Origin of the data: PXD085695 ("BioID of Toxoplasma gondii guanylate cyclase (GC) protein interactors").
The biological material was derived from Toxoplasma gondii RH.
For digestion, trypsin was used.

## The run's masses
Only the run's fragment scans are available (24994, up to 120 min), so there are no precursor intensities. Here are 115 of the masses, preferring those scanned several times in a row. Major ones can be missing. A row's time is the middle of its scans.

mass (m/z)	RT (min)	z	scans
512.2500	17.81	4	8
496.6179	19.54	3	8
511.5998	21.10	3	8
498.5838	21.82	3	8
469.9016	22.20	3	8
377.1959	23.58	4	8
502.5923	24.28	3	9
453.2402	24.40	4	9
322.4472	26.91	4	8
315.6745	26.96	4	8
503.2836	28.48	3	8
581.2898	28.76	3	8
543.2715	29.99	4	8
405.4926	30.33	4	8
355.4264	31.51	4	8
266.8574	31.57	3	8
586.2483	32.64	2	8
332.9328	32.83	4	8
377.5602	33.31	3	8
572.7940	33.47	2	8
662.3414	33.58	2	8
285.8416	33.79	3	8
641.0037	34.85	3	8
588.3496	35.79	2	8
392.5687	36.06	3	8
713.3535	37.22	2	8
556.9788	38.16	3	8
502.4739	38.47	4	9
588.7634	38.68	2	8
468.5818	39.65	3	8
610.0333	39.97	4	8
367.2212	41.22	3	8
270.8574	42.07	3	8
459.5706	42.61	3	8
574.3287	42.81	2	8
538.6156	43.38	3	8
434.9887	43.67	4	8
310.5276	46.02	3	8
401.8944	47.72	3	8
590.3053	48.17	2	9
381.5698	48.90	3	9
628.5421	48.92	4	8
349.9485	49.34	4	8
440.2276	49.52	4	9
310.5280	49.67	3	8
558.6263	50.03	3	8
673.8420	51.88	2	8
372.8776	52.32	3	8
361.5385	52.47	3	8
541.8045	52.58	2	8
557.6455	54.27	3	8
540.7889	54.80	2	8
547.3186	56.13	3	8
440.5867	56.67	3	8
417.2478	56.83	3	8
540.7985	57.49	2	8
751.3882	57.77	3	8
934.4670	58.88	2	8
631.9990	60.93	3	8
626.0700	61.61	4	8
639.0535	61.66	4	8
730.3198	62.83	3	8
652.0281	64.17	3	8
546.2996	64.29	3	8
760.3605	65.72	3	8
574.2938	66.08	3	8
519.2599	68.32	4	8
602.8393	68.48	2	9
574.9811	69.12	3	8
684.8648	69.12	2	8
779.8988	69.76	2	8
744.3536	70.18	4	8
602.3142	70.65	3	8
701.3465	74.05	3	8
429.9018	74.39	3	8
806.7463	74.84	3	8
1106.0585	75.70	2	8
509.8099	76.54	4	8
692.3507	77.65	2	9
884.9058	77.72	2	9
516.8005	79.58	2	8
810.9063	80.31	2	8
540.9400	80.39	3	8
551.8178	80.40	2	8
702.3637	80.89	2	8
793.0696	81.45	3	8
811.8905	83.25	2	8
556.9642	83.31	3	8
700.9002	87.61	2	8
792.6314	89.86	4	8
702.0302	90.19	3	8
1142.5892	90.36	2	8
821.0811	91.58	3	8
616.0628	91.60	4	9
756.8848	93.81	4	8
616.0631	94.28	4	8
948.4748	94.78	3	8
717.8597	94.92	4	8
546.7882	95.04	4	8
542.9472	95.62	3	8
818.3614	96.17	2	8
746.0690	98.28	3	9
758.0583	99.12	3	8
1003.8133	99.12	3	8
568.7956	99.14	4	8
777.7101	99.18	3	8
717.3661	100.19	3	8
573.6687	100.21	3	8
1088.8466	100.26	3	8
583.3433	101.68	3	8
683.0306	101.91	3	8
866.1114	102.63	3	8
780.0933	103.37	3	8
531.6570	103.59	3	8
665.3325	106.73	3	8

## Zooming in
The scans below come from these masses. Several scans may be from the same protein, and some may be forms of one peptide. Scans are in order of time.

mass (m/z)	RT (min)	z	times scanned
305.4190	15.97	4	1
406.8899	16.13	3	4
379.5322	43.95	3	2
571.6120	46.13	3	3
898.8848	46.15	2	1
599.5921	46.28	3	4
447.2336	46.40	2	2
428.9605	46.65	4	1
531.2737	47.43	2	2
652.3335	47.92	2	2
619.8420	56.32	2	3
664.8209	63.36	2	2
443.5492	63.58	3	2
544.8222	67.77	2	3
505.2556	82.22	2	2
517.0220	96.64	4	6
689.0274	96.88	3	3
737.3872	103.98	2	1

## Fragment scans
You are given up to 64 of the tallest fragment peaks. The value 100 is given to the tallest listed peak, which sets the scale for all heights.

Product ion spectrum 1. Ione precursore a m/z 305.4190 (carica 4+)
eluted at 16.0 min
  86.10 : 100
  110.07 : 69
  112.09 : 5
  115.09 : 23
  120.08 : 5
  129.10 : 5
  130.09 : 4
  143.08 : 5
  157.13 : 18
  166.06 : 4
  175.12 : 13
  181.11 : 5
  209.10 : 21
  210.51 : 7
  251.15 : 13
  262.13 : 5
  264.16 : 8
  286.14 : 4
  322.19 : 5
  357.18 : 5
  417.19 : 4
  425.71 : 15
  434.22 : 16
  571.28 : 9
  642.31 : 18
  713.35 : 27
Fragment annotation: 86.10 immonium L/I | 110.07 immonium H | 112.09 immonium R-NH3 | 115.09 internal-AA-CO | 143.08 internal-AA | 157.13 a2 | 175.12 y1 | 209.10 y3-NH3 2+ | 251.15 internal-LH | 286.14 y4 2+ | 322.19 internal-ALH | 357.18 y6 2+ | 417.19 y3-NH3 | 425.71 y7 2+ | 434.22 y3 | 571.28 y4 | 642.31 y5 | 713.35 y6
Interpretation: LAALHAAHQMR - secure
From: Acetyl-coA carboxylase (BN1205_071180, V4YZX5)

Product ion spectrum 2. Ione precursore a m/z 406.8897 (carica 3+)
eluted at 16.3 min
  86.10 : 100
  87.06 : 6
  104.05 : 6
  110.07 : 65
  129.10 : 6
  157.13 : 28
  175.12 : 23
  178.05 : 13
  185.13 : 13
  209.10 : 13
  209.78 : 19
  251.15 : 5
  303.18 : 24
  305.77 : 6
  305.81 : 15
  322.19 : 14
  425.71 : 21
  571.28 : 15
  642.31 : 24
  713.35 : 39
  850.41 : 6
Same neutral mass as scan 1, in a different charge state and at about the same time. The peaks in common include scan 1's y1, y4, y5, y6 and y7 2+.
Fragment annotation: 86.10 immonium L/I | 104.05 immonium M | 110.07 immonium H | 157.13 a2 | 175.12 y1 | 185.13 b2 | 209.10 internal-HA | 251.15 internal-LH | 322.19 internal-ALH | 425.71 y7 2+ | 571.28 y4 | 642.31 y5 | 713.35 y6 | 850.41 y7
Interpretation: LAALHAAHQMR - secure
From: Acetyl-coA carboxylase (BN1205_071180, V4YZX5)

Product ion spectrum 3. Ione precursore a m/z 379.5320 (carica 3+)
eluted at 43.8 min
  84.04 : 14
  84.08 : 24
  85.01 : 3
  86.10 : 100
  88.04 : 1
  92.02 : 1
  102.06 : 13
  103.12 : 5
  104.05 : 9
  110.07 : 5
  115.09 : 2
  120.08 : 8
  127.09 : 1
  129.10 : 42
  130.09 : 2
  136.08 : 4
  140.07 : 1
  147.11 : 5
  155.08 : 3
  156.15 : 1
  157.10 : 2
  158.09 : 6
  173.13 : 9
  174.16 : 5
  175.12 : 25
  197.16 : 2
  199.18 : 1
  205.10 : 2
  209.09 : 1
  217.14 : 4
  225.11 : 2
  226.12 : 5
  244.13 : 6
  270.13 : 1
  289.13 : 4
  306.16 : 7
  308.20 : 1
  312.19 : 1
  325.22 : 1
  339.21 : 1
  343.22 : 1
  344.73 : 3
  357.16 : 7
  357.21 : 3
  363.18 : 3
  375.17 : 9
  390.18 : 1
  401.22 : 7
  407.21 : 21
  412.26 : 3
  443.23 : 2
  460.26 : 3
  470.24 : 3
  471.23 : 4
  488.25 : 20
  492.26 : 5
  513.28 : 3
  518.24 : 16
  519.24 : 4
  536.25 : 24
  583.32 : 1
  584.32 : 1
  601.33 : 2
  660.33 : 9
Fragment annotation: 84.04 immonium E-H2O | 84.08 immonium K-NH3 | 86.10 immonium L/I | 88.04 a1 | 102.06 immonium E | 104.05 immonium M | 158.09 y1-NH3 | 175.12 y1 | 226.12 b2-H2O | 244.13 b2 | 289.13 y2-NH3 | 306.16 y2 | 357.16 b3-H2O | 375.17 b3 | 390.18 y3-NH3 | 407.21 y3 | 460.26 a4 | 470.24 b4-H2O | 471.23 b4-NH3 | 488.25 b4 | 518.24 y4-H2O | 536.25 y4 | 583.32 b5-H2O | 601.33 b5
Interpretation: DKMLIETMR - secure
From: Acetyl-coA carboxylase (BN1205_071180, V4YZX5)

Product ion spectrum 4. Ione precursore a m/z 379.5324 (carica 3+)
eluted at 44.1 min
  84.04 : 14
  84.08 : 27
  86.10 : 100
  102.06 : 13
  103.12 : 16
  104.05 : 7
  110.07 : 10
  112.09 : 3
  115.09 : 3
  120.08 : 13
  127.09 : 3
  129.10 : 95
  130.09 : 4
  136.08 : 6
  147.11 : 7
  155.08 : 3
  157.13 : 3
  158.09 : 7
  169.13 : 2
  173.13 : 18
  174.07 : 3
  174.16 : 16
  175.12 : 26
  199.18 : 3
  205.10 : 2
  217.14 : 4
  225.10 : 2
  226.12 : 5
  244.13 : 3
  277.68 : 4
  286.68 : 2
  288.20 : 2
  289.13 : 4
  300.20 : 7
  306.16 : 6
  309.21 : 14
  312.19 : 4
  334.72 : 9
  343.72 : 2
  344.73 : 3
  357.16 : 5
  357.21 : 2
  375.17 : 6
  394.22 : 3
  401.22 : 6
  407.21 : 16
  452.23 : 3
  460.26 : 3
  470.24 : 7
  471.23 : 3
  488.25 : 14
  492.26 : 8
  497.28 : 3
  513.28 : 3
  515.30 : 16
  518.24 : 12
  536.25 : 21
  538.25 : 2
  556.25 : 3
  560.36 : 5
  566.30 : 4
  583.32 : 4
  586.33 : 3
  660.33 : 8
Same precursor as scan 3 and at about the same time. The peaks in common include scan 3's b2, b3, b4, y1, y2, y3 and y4.
Fragment annotation: 84.04 immonium E-H2O | 84.08 immonium K-NH3 | 86.10 immonium L/I | 102.06 immonium E | 104.05 immonium M | 112.09 immonium R-NH3 | 158.09 y1-NH3 | 175.12 y1 | 226.12 b2-H2O | 244.13 b2 | 289.13 y2-NH3 | 306.16 y2 | 357.16 b3-H2O | 375.17 b3 | 407.21 y3 | 460.26 a4 | 470.24 b4-H2O | 471.23 b4-NH3 | 488.25 b4 | 518.24 y4-H2O | 536.25 y4
Interpretation: DKMLIETMR - secure
From: Acetyl-coA carboxylase (BN1205_071180, V4YZX5)

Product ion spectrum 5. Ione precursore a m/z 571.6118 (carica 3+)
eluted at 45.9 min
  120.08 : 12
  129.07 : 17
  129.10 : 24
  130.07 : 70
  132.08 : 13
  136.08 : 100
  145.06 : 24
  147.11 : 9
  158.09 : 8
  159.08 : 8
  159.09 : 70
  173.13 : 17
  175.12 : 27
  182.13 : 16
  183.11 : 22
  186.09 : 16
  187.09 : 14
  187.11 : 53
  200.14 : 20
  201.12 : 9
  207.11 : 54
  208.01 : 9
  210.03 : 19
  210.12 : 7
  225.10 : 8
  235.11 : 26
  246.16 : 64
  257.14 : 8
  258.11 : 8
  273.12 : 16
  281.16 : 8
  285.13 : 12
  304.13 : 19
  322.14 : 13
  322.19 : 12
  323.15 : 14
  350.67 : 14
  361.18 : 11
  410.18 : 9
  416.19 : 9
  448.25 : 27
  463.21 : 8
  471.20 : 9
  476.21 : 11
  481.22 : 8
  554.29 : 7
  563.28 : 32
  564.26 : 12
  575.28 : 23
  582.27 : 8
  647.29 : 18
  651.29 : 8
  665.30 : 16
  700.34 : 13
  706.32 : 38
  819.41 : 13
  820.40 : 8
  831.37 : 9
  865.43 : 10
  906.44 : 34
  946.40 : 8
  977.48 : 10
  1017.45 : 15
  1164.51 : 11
Fragment annotation: 120.08 immonium F | 158.09 y1-NH3 | 175.12 y1 | 200.14 a2 | 210.12 b2-H2O | 281.16 b3-H2O | 350.67 y6 2+ | 416.19 y7 2+ | 448.25 y4 | 563.28 y5 | 651.29 y11 2+ | 700.34 y6 | 831.37 y7 | 865.43 b8-NH3 | 946.40 y8 | 1017.45 y9 | 1164.51 y10
Interpretation: QVAIHFADMHDTATR - secure
From: Acetyl-coA carboxylase (BN1205_071180, V4YZX5)

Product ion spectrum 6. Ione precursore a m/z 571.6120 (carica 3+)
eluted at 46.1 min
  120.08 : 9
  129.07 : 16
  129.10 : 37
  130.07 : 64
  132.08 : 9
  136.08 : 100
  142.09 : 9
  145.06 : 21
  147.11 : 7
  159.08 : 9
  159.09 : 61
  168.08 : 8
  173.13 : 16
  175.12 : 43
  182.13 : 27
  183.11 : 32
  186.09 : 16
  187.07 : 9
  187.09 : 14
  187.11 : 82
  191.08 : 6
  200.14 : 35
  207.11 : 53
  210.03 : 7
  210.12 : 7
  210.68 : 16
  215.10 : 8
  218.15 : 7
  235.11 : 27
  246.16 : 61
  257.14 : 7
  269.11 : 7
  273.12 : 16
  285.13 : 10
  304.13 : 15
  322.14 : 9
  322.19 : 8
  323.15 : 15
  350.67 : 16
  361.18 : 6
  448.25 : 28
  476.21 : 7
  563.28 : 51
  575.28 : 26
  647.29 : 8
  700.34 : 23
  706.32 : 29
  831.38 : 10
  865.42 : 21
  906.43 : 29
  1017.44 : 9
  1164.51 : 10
The same precursor as scan 5 and at about the same time. Shared peaks include that scan's y1, y4, y5, y6, y6 2+, y7, y9 and y10.
Fragment annotation: 120.08 immonium F | 175.12 y1 | 200.14 a2 | 210.12 b2-H2O | 322.19 internal-AIH | 350.67 y6 2+ | 448.25 y4 | 563.28 y5 | 700.34 y6 | 831.38 y7 | 865.42 b8-NH3 | 1017.44 y9 | 1164.51 y10
Interpretation: QVAIHFADMHDTATR - secure
From: Acetyl-coA carboxylase (BN1205_071180, V4YZX5)

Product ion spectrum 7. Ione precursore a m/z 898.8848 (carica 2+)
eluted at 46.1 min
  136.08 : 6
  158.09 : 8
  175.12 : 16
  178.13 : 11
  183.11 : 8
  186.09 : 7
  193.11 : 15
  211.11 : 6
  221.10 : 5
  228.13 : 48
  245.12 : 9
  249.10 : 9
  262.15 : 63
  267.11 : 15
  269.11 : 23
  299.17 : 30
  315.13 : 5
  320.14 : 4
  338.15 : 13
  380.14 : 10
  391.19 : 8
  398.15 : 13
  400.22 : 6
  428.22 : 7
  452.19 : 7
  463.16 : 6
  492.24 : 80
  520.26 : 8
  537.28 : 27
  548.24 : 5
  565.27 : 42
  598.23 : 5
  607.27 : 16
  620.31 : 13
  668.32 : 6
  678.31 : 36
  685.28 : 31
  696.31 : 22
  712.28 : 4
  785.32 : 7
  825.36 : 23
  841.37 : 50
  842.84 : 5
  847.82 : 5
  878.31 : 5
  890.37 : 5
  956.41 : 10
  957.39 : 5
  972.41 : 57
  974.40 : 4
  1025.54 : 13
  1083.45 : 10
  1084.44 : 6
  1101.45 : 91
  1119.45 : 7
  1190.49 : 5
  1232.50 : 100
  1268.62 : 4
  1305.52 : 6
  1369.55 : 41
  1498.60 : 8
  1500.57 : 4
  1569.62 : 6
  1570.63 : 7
Fragment annotation: 136.08 immonium Y | 158.09 y1-NH3 | 175.12 y1 | 186.09 internal-NA | 211.11 b2-NH3 | 228.13 b2 | 245.12 y2-NH3 | 249.10 internal-EH-H2O | 262.15 y2 | 267.11 internal-EH | 269.11 internal-HM | 299.17 b3 | 315.13 internal-NAE | 320.14 internal-AEH-H2O | 338.15 internal-AEH | 380.14 internal-EHM-H2O | 391.19 y3 | 398.15 internal-EHM | 400.22 a4 | 428.22 b4 | 452.19 internal-NAEH | 492.24 y4 | 537.28 a5 | 548.24 b5-NH3 | 565.27 b5 | 607.27 y5 | 668.32 a6 | 678.31 y6 | 685.28 y11 2+ | 696.31 b6 | 785.32 y13 2+ | 825.36 b7 | 841.37 y7 | 890.37 p-NH3 2+ | 956.41 b8 | 972.41 y8 | 1083.45 y9-H2O | 1101.45 y9 | 1190.49 b10 | 1232.50 y10 | 1305.52 b11 | 1369.55 y11 | 1498.60 y12 | 1569.62 y13 | 1570.63 y13 iso1
Interpretation: LNAEHMEMYADTESR - secure
From: Acetyl-coA carboxylase (BN1205_071180, V4YZX5)

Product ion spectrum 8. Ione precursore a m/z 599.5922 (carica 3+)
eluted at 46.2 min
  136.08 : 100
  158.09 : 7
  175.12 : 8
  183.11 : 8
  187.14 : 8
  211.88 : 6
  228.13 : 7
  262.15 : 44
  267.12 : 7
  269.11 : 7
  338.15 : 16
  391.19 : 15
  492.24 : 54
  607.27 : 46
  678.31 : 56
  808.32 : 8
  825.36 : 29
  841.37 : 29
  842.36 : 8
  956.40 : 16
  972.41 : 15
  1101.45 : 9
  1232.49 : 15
The same neutral mass as scan 7, in a different charge state and at about the same time. The peaks in common include that scan's y3, y4, y5, y6, y7, y8, y9 and y10.
Fragment annotation: 136.08 immonium Y | 158.09 y1-NH3 | 175.12 y1 | 228.13 b2 | 262.15 y2 | 269.11 internal-HM | 338.15 internal-AEH | 391.19 y3 | 492.24 y4 | 607.27 y5 | 678.31 y6 | 825.36 b7 | 841.37 y7 | 956.40 b8 | 972.41 y8 | 1101.45 y9 | 1232.49 y10
Interpretation: LNAEHMEMYADTESR - secure
From: Acetyl-coA carboxylase (BN1205_071180, V4YZX5)

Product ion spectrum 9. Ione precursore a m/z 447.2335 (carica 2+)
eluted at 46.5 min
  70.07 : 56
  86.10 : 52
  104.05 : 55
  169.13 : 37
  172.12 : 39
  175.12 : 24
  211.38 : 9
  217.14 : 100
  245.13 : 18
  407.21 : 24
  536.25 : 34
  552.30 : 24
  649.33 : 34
Compared with scan 3, this peptide measures about 243.12 Da lighter. The peaks in common include that scan's y1, y3 and y4. Shifted by that mass: that scan's b4 to 245.13 (b2 here).
Fragment annotation: 86.10 immonium L/I | 104.05 immonium M | 175.12 y1 | 217.14 a2 | 245.13 b2 | 407.21 y3 | 536.25 y4 | 649.33 y5
Interpretation: MLIETMR - secure
From: Acetyl-coA carboxylase (BN1205_071180, V4YZX5)

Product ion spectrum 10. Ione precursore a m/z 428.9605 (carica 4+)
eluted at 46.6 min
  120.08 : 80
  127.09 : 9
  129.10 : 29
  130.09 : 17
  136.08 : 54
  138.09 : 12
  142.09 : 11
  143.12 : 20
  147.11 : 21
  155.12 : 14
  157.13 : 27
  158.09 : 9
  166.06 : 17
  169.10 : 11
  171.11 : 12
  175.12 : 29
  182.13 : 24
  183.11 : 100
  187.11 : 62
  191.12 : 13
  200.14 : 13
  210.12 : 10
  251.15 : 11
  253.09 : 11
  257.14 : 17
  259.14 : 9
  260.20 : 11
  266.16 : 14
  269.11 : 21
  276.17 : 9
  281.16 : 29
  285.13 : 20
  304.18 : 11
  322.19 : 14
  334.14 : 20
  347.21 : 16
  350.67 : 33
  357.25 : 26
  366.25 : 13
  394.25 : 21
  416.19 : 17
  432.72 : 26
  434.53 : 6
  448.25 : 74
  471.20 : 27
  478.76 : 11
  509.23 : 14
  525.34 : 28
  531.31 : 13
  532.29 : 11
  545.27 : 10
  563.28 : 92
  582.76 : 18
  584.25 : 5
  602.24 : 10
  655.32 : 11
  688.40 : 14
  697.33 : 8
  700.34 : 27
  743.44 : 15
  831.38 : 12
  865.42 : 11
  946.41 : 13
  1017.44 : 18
The same neutral mass as scan 5, at another charge. Recurring here: scan 5's y4, y5, y6, y6 2+, y7, y7 2+, y8 and y9.
Fragment annotation: 120.08 immonium F | 143.12 internal-VA-CO | 158.09 y1-NH3 | 171.11 internal-VA | 175.12 y1 | 200.14 a2 | 210.12 b2-H2O | 251.15 internal-IH | 253.09 internal-HD | 257.14 internal-HF-CO | 259.14 y2-NH3 | 266.16 b5-H2O 2+ | 269.11 internal-MH | 276.17 y2 | 281.16 b3-H2O | 285.13 internal-HF | 322.19 internal-AIH | 334.14 internal-FAD | 347.21 y3 | 350.67 y6 2+ | 394.25 b4-H2O | 416.19 y7 2+ | 432.72 b8-H2O 2+ | 434.53 y11 3+ | 448.25 y4 | 471.20 internal-HFAD | 509.23 y9 2+ | 531.31 b5-H2O | 532.29 b5-NH3 | 545.27 y5-H2O | 563.28 y5 | 582.76 y10 2+ | 700.34 y6 | 831.38 y7 | 865.42 b8-NH3 | 946.41 y8 | 1017.44 y9
Interpretation: QVAIHFADMHDTATR - secure
From: Acetyl-coA carboxylase (BN1205_071180, V4YZX5)

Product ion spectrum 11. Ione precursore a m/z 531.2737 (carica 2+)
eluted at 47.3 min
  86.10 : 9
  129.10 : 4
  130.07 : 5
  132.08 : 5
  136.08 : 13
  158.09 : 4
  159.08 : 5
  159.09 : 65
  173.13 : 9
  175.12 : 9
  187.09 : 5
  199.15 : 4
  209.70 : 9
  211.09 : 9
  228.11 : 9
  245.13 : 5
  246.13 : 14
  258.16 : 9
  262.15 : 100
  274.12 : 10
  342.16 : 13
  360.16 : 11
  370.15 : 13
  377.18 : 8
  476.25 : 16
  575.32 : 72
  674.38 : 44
Fragment annotation: 158.09 y1-NH3 | 159.09 immonium W | 175.12 y1 | 199.15 internal-VV | 245.13 y2-NH3 | 246.13 internal-SW-CO | 262.15 y2 | 274.12 internal-SW | 370.15 b4-H2O | 377.18 y3 | 476.25 y4 | 575.32 y5 | 674.38 y6
Interpretation: GGSWVVVDSR - secure
From: Acetyl-coA carboxylase (BN1205_071180, V4YZX5)

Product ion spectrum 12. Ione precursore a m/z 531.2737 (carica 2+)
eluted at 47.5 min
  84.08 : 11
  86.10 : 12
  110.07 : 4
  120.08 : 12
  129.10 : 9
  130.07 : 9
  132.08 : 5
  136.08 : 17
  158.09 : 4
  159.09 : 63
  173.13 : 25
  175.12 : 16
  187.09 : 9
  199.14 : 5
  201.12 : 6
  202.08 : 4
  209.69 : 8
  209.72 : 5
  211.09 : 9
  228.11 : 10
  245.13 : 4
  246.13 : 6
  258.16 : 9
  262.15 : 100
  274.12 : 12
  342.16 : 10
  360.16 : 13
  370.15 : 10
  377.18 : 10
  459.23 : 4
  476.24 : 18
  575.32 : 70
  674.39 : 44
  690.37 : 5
Same precursor as scan 11 and at about the same time. The peaks in common include scan 11's y1, y2, y3, y4, y5 and y6.
Fragment annotation: 158.09 y1-NH3 | 159.09 immonium W | 175.12 y1 | 199.14 internal-VV | 202.08 b3 | 245.13 y2-NH3 | 246.13 internal-SW-CO | 262.15 y2 | 274.12 internal-SW | 370.15 b4-H2O | 377.18 y3 | 476.24 y4 | 575.32 y5 | 674.39 y6
Interpretation: GGSWVVVDSR - secure
From: Acetyl-coA carboxylase (BN1205_071180, V4YZX5)

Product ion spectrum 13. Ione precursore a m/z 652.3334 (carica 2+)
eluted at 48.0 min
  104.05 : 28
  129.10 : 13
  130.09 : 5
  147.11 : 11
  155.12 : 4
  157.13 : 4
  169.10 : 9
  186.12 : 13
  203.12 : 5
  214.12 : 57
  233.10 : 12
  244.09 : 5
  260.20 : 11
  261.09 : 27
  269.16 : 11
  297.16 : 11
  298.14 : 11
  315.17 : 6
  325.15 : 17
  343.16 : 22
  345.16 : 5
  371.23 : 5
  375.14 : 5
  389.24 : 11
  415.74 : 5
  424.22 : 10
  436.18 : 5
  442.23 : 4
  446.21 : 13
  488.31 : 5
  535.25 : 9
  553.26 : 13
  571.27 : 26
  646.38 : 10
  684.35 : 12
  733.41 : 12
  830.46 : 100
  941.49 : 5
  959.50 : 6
Fragment annotation: 104.05 immonium M | 129.10 y1-H2O | 130.09 y1-NH3 | 147.11 y1 | 186.12 a3 | 214.12 b3 | 233.10 internal-ME-CO | 260.20 y2 | 261.09 internal-ME | 343.16 internal-PSGT | 345.16 b4 | 371.23 y3-H2O | 389.24 y3 | 415.74 y8 2+ | 442.23 internal-PSGTV | 488.31 y4 | 571.27 internal-PSGTVE | 646.38 y6 | 733.41 y7 | 830.46 y8 | 941.49 y9-H2O | 959.50 y9
Interpretation: GGVMEPSGTVEIK - secure
From: Acetyl-coA carboxylase (BN1205_071180, V4YZX5)

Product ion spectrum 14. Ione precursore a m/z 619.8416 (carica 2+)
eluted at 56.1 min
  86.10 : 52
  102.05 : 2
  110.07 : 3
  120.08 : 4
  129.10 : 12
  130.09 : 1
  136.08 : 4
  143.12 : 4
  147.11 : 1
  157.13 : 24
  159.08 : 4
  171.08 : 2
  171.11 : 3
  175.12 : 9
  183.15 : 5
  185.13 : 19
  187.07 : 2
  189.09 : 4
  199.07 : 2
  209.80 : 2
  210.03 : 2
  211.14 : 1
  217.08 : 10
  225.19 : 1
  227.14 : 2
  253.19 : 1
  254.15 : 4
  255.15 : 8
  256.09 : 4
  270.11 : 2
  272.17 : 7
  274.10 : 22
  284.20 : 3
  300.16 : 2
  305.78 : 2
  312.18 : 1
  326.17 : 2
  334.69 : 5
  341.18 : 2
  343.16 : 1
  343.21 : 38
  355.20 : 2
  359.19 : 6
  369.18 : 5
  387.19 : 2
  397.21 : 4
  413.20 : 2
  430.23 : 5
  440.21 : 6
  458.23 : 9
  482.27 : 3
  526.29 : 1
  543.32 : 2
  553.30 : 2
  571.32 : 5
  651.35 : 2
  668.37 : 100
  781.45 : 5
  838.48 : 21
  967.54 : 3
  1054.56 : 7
Fragment annotation: 86.10 immonium L/I | 102.05 immonium E | 143.12 internal-GL-CO | 157.13 a2 | 159.08 internal-AS | 171.11 internal-GL | 175.12 y1 | 183.15 internal-LP-CO | 185.13 b2 | 187.07 internal-EG | 189.09 internal-SE-CO | 199.07 internal-SE-H2O | 211.14 internal-LP | 217.08 internal-SE | 254.15 b3-H2O | 255.15 y2-NH3 | 256.09 internal-SEG-H2O | 272.17 y2 | 274.10 internal-SEG | 300.16 internal-EGL | 326.17 y6-NH3 2+ | 334.69 y6 2+ | 343.21 y3 | 387.19 internal-SEGL | 397.21 internal-EGLP | 440.21 b5-H2O | 458.23 y4 | 543.32 a6 | 553.30 b6-H2O | 571.32 b6 | 651.35 y6-NH3 | 668.37 b7 | 781.45 b8 | 838.48 y8 | 967.54 y9 | 1054.56 y10
Interpretation: LASEGLPIDAPR - secure
From: Acetyl-coA carboxylase (BN1205_071180, V4YZX5)

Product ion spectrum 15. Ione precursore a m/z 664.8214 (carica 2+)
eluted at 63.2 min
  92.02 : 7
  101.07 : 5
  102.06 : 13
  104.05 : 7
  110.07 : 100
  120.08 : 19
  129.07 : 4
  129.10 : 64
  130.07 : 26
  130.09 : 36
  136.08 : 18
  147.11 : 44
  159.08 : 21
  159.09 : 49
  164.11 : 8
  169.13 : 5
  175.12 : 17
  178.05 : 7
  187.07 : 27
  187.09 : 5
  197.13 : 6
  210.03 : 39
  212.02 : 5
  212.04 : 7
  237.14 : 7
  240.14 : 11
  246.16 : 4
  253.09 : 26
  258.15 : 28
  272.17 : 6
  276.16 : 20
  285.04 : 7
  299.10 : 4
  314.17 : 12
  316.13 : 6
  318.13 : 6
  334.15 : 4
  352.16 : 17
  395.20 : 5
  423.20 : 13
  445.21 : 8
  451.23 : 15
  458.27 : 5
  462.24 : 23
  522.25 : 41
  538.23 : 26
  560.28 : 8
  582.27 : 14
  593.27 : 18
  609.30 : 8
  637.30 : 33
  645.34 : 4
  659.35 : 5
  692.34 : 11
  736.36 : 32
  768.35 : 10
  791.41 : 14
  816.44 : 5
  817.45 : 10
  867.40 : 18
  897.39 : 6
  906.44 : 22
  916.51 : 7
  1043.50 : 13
Fragment annotation: 102.06 immonium E | 104.05 immonium M | 110.07 immonium H | 129.10 y1-H2O | 130.09 y1-NH3 | 147.11 y1 | 159.08 a2 | 159.09 immonium W | 187.07 b2 | 237.14 internal-VH | 253.09 internal-HD | 258.15 a3 | 276.16 y2 | 314.17 internal-DVV | 316.13 internal-WE | 318.13 internal-MW | 352.16 internal-VHD | 395.20 a4 | 423.20 b4 | 445.21 y3-NH3 | 451.23 internal-VHDV | 462.24 y3 | 522.25 y8 2+ | 538.23 b5 | 593.27 y4 | 609.30 a6 | 637.30 b6 | 692.34 y5 | 736.36 b7 | 791.41 y6 | 867.40 b8 | 906.44 y7 | 1043.50 y8
Interpretation: DAVHDVVMWEK - secure
From: Acetyl-coA carboxylase (BN1205_071180, V4YZX5)

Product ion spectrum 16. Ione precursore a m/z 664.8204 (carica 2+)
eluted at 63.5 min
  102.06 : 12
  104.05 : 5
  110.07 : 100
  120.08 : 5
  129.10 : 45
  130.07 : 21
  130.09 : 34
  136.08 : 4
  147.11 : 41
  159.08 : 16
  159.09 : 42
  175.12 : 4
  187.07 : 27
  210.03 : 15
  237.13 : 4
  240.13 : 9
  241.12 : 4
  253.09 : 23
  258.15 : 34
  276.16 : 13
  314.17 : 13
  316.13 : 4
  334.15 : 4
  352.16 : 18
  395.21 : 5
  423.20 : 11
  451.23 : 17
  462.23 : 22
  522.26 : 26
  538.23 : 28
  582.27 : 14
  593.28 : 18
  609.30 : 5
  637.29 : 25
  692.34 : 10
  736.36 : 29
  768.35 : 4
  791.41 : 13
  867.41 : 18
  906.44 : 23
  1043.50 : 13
The same precursor as scan 15 and at about the same time. Shared peaks include scan 15's y2, y3, y4, y5, y6, y7, y8 and y8 2+.
Fragment annotation: 102.06 immonium E | 104.05 immonium M | 110.07 immonium H | 129.10 y1-H2O | 130.09 y1-NH3 | 147.11 y1 | 159.08 a2 | 159.09 immonium W | 187.07 b2 | 237.13 internal-VH | 253.09 internal-HD | 258.15 a3 | 276.16 y2 | 314.17 internal-DVV | 316.13 internal-WE | 352.16 internal-VHD | 395.21 a4 | 423.20 b4 | 451.23 internal-VHDV | 462.23 y3 | 522.26 y8 2+ | 538.23 b5 | 593.28 y4 | 609.30 a6 | 637.29 b6 | 692.34 y5 | 736.36 b7 | 791.41 y6 | 867.41 b8 | 906.44 y7 | 1043.50 y8
Interpretation: DAVHDVVMWEK - secure
From: Acetyl-coA carboxylase (BN1205_071180, V4YZX5)

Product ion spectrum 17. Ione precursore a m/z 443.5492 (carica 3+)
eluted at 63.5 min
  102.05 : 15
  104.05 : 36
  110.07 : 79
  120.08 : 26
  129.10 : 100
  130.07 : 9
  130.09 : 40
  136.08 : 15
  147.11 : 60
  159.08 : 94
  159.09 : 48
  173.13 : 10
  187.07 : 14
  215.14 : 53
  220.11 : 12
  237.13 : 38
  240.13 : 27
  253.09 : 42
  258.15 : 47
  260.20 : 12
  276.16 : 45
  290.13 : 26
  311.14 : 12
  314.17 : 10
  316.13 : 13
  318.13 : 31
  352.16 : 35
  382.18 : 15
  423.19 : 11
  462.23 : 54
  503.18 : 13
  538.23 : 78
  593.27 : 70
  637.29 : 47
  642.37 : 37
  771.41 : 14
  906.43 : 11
The same neutral mass as scan 16, at another charge and at about the same time. Shared peaks include that scan's b2, b5, b6, y1, y2, y3, y4 and y7.
Fragment annotation: 102.05 immonium E | 104.05 immonium M | 110.07 immonium H | 129.10 y1-H2O | 130.09 y1-NH3 | 147.11 y1 | 159.08 a2 | 159.09 immonium W | 187.07 b2 | 237.13 internal-VH | 253.09 internal-HD | 258.15 a3 | 276.16 y2 | 290.13 internal-MW-CO | 314.17 internal-DVV | 316.13 internal-WE | 318.13 internal-MW | 352.16 internal-VHD | 462.23 y3 | 538.23 b5 | 593.27 y4 | 637.29 b6 | 906.43 y7
Interpretation: DAVHDVVMWEK - secure
From: Acetyl-coA carboxylase (BN1205_071180, V4YZX5)

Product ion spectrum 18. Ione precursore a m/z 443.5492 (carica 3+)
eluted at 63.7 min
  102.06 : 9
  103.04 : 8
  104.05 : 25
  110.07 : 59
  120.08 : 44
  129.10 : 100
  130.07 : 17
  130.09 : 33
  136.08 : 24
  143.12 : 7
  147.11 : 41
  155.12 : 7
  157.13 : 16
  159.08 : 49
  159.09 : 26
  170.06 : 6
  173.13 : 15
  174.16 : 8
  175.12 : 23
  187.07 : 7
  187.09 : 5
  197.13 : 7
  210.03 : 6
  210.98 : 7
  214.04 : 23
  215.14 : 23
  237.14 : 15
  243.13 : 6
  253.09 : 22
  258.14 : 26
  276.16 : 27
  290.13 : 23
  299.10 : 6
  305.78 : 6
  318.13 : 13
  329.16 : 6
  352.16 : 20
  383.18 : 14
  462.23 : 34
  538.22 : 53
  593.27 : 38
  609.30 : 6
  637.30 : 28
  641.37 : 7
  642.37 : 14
Same precursor as scan 17 and at about the same time. Recurring here: scan 17's b2, b5, b6, y1, y2, y3 and y4.
Fragment annotation: 102.06 immonium E | 104.05 immonium M | 110.07 immonium H | 129.10 y1-H2O | 130.09 y1-NH3 | 147.11 y1 | 159.08 a2 | 159.09 immonium W | 187.07 b2 | 237.14 internal-VH | 253.09 internal-HD | 258.14 a3 | 276.16 y2 | 290.13 internal-MW-CO | 318.13 internal-MW | 352.16 internal-VHD | 462.23 y3 | 538.22 b5 | 593.27 y4 | 609.30 a6 | 637.30 b6
Interpretation: DAVHDVVMWEK - secure
From: Acetyl-coA carboxylase (BN1205_071180, V4YZX5)

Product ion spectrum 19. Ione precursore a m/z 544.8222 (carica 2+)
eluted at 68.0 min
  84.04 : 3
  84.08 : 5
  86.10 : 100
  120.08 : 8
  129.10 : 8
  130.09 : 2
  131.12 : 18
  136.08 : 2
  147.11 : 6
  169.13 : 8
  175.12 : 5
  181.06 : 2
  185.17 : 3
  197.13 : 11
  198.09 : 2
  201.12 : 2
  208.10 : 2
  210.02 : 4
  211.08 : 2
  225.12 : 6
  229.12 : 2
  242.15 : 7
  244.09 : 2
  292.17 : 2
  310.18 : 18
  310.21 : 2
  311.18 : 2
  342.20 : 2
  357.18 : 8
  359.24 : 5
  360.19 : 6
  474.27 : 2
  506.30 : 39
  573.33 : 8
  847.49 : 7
Fragment annotation: 84.04 immonium Q-NH3 | 84.08 immonium K-NH3 | 86.10 immonium L/I | 129.10 y1-H2O | 130.09 y1-NH3 | 136.08 immonium Y | 147.11 y1 | 169.13 internal-PV-CO | 197.13 internal-PV | 201.12 internal-DL-CO | 225.12 b2-NH3 | 229.12 internal-DL | 242.15 b2 | 244.09 internal-QD | 292.17 y2-H2O | 310.18 y2 | 310.21 internal-LPV | 357.18 b3 | 360.19 internal-PVY | 506.30 y4
Interpretation: IQDLLPVYK - secure
From: Acetyl-coA carboxylase (BN1205_071180, V4YZX5)

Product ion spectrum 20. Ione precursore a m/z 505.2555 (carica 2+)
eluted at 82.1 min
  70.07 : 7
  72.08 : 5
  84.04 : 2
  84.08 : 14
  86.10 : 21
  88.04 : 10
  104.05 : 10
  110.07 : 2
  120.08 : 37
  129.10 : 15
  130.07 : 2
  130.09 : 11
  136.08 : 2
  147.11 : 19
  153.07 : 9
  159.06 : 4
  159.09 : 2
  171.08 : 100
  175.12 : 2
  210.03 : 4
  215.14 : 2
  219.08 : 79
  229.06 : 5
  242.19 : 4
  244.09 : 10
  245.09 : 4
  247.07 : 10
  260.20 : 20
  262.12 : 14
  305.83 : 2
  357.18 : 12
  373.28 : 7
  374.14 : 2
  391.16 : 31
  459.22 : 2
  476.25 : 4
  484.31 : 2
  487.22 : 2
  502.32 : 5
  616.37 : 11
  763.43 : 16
Fragment annotation: 84.04 immonium E-H2O | 84.08 immonium K-NH3 | 86.10 immonium L/I | 88.04 a1 | 104.05 immonium M | 120.08 immonium F | 129.10 y1-H2O | 130.09 y1-NH3 | 147.11 y1 | 219.08 a2 | 229.06 b2-H2O | 242.19 y2-H2O | 244.09 internal-NE | 247.07 b2 | 260.20 y2 | 262.12 internal-FN | 357.18 internal-NEI | 373.28 y3 | 391.16 internal-FNE | 484.31 y4-H2O | 502.32 y4 | 616.37 y5 | 763.43 y6
Interpretation: DMFNEILK - secure
From: Acetyl-coA carboxylase (BN1205_071180, V4YZX5)

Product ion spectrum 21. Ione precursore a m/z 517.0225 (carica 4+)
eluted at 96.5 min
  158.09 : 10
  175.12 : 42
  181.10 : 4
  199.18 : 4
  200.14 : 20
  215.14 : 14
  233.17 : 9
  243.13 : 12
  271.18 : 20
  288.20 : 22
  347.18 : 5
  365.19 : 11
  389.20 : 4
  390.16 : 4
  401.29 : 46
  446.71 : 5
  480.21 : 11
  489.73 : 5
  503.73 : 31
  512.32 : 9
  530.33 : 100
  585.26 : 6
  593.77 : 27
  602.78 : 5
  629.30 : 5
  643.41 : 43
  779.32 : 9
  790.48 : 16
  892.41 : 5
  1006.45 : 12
Fragment annotation: 158.09 y1-NH3 | 175.12 y1 | 200.14 a2 | 215.14 internal-LE-CO | 243.13 internal-LE | 271.18 y2-NH3 | 288.20 y2 | 347.18 b3-H2O | 365.19 b3 | 401.29 y3 | 446.71 b8 2+ | 503.73 b9 2+ | 512.32 y4-H2O | 530.33 y4 | 593.77 b11-H2O 2+ | 602.78 b11 2+ | 629.30 b12-H2O 2+ | 643.41 y5 | 790.48 y6 | 892.41 b8 | 1006.45 b9
Interpretation: NLHGFAHDNPTAFLEILR - secure
From: Acetyl-coA carboxylase (BN1205_071180, V4YZX5)

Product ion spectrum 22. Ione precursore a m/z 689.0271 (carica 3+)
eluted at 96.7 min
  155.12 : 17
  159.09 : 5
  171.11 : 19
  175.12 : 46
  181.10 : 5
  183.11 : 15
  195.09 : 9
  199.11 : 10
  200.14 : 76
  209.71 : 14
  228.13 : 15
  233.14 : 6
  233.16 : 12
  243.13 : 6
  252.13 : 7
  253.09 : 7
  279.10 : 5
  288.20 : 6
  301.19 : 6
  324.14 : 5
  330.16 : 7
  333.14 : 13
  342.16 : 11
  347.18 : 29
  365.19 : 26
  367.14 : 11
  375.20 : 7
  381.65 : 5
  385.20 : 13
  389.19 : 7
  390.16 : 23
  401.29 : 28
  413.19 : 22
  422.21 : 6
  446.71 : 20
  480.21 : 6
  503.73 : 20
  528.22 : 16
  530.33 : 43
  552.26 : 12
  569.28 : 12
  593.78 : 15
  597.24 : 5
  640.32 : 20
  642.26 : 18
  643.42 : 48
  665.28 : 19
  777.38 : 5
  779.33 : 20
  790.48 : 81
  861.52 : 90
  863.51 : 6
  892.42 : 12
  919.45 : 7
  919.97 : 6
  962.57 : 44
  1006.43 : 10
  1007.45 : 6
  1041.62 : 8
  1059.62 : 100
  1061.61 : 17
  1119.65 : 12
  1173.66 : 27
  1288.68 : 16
Same neutral mass as scan 21, at another charge and at about the same time. Recurring here: that scan's b8 2+, b9 2+, y1, y2, y3, y4, y5 and y6.
Fragment annotation: 171.11 internal-PT-CO | 175.12 y1 | 181.10 internal-PT-H2O | 195.09 internal-HG | 199.11 internal-PT | 200.14 a2 | 228.13 b2 | 243.13 internal-LE | 253.09 internal-HD | 288.20 y2 | 342.16 internal-HGF | 347.18 b3-H2O | 365.19 b3 | 367.14 internal-HDN | 389.19 b7 2+ | 401.29 y3 | 413.19 internal-HGFA | 422.21 b4 | 446.71 b8 2+ | 503.73 b9 2+ | 530.33 y4 | 552.26 b10 2+ | 569.28 b5 | 593.78 b11-H2O 2+ | 640.32 b6 | 643.42 y5 | 777.38 b7 | 790.48 y6 | 861.52 y7 | 892.42 b8 | 962.57 y8 | 1041.62 y9-H2O | 1059.62 y9 | 1173.66 y10 | 1288.68 y11
Interpretation: NLHGFAHDNPTAFLEILR - secure
From: Acetyl-coA carboxylase (BN1205_071180, V4YZX5)

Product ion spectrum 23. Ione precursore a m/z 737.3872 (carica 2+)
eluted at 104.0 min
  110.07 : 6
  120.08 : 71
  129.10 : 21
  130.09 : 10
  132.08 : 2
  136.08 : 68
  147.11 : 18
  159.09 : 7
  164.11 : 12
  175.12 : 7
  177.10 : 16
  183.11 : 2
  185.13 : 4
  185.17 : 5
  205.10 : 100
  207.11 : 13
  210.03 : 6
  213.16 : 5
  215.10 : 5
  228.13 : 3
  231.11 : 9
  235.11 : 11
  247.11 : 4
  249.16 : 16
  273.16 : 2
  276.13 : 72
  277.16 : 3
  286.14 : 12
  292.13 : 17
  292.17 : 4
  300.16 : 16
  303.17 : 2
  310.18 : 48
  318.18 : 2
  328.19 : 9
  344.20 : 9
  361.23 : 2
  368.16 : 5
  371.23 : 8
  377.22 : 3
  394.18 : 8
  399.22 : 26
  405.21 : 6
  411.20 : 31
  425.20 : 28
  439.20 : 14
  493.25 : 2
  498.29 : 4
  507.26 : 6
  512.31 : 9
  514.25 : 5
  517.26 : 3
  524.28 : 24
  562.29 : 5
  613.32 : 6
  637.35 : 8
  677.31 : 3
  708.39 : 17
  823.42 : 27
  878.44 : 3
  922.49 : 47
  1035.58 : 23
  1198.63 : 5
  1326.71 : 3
Fragment annotation: 120.08 immonium F | 129.10 y1-H2O | 130.09 y1-NH3 | 136.08 immonium Y | 147.11 y1 | 177.10 a2 | 185.13 internal-AL | 185.17 internal-IV-CO | 205.10 b2 | 207.11 internal-AY-CO | 213.16 internal-IV | 215.10 internal-VD | 235.11 internal-AY | 276.13 b3 | 286.14 internal-VDA | 292.13 internal-GAY | 292.17 y2-H2O | 300.16 internal-DAL | 310.18 y2 | 328.19 internal-IVD | 399.22 internal-IVDA | 405.21 internal-GAYI | 411.20 a4 | 425.20 y3 | 439.20 b4 | 524.28 y4 | 637.35 y5 | 708.39 y6 | 823.42 y7 | 922.49 y8 | 1035.58 y9 | 1198.63 y10 | 1326.71 y12
Interpretation: FGAYIVDALVDYK - secure
From: Acetyl-coA carboxylase (BN1205_071180, V4YZX5)

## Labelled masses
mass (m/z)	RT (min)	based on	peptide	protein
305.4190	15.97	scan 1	LAALHAAHQMR	Acetyl-coA carboxylase (V4YZX5)
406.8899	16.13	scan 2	LAALHAAHQMR	Acetyl-coA carboxylase (V4YZX5)
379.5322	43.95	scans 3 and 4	DKMLIETMR	Acetyl-coA carboxylase (V4YZX5)
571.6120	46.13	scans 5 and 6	QVAIHFADMHDTATR	Acetyl-coA carboxylase (V4YZX5)
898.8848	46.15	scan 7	LNAEHMEMYADTESR	Acetyl-coA carboxylase (V4YZX5)
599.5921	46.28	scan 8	LNAEHMEMYADTESR	Acetyl-coA carboxylase (V4YZX5)
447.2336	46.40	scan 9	MLIETMR	Acetyl-coA carboxylase (V4YZX5)
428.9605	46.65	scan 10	QVAIHFADMHDTATR	Acetyl-coA carboxylase (V4YZX5)
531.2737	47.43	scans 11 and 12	GGSWVVVDSR	Acetyl-coA carboxylase (V4YZX5)
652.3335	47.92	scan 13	GGVMEPSGTVEIK	Acetyl-coA carboxylase (V4YZX5)
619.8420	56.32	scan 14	LASEGLPIDAPR	Acetyl-coA carboxylase (V4YZX5)
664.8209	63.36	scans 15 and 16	DAVHDVVMWEK	Acetyl-coA carboxylase (V4YZX5)
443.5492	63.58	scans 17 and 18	DAVHDVVMWEK	Acetyl-coA carboxylase (V4YZX5)
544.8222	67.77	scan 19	IQDLLPVYK	Acetyl-coA carboxylase (V4YZX5)
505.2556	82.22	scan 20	DMFNEILK	Acetyl-coA carboxylase (V4YZX5)
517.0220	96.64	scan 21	NLHGFAHDNPTAFLEILR	Acetyl-coA carboxylase (V4YZX5)
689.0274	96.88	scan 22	NLHGFAHDNPTAFLEILR	Acetyl-coA carboxylase (V4YZX5)
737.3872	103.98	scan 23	FGAYIVDALVDYK	Acetyl-coA carboxylase (V4YZX5)

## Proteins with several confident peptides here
- Scans 1, 2, 3, 4, 5, 6, 7, 8, 9, 10, 11, 12, 13, 14, 15, 16, 17, 18, 19, 20, 21, 22 and 23: 13 peptides of Acetyl-coA carboxylase (BN1205_071180, V4YZX5). These scans cover residues 3083-3103, 3118-3155, 3158-3166, 3182-3193, 3205-3228, 3233-3243 and 3313-3341 of its 3400 residues.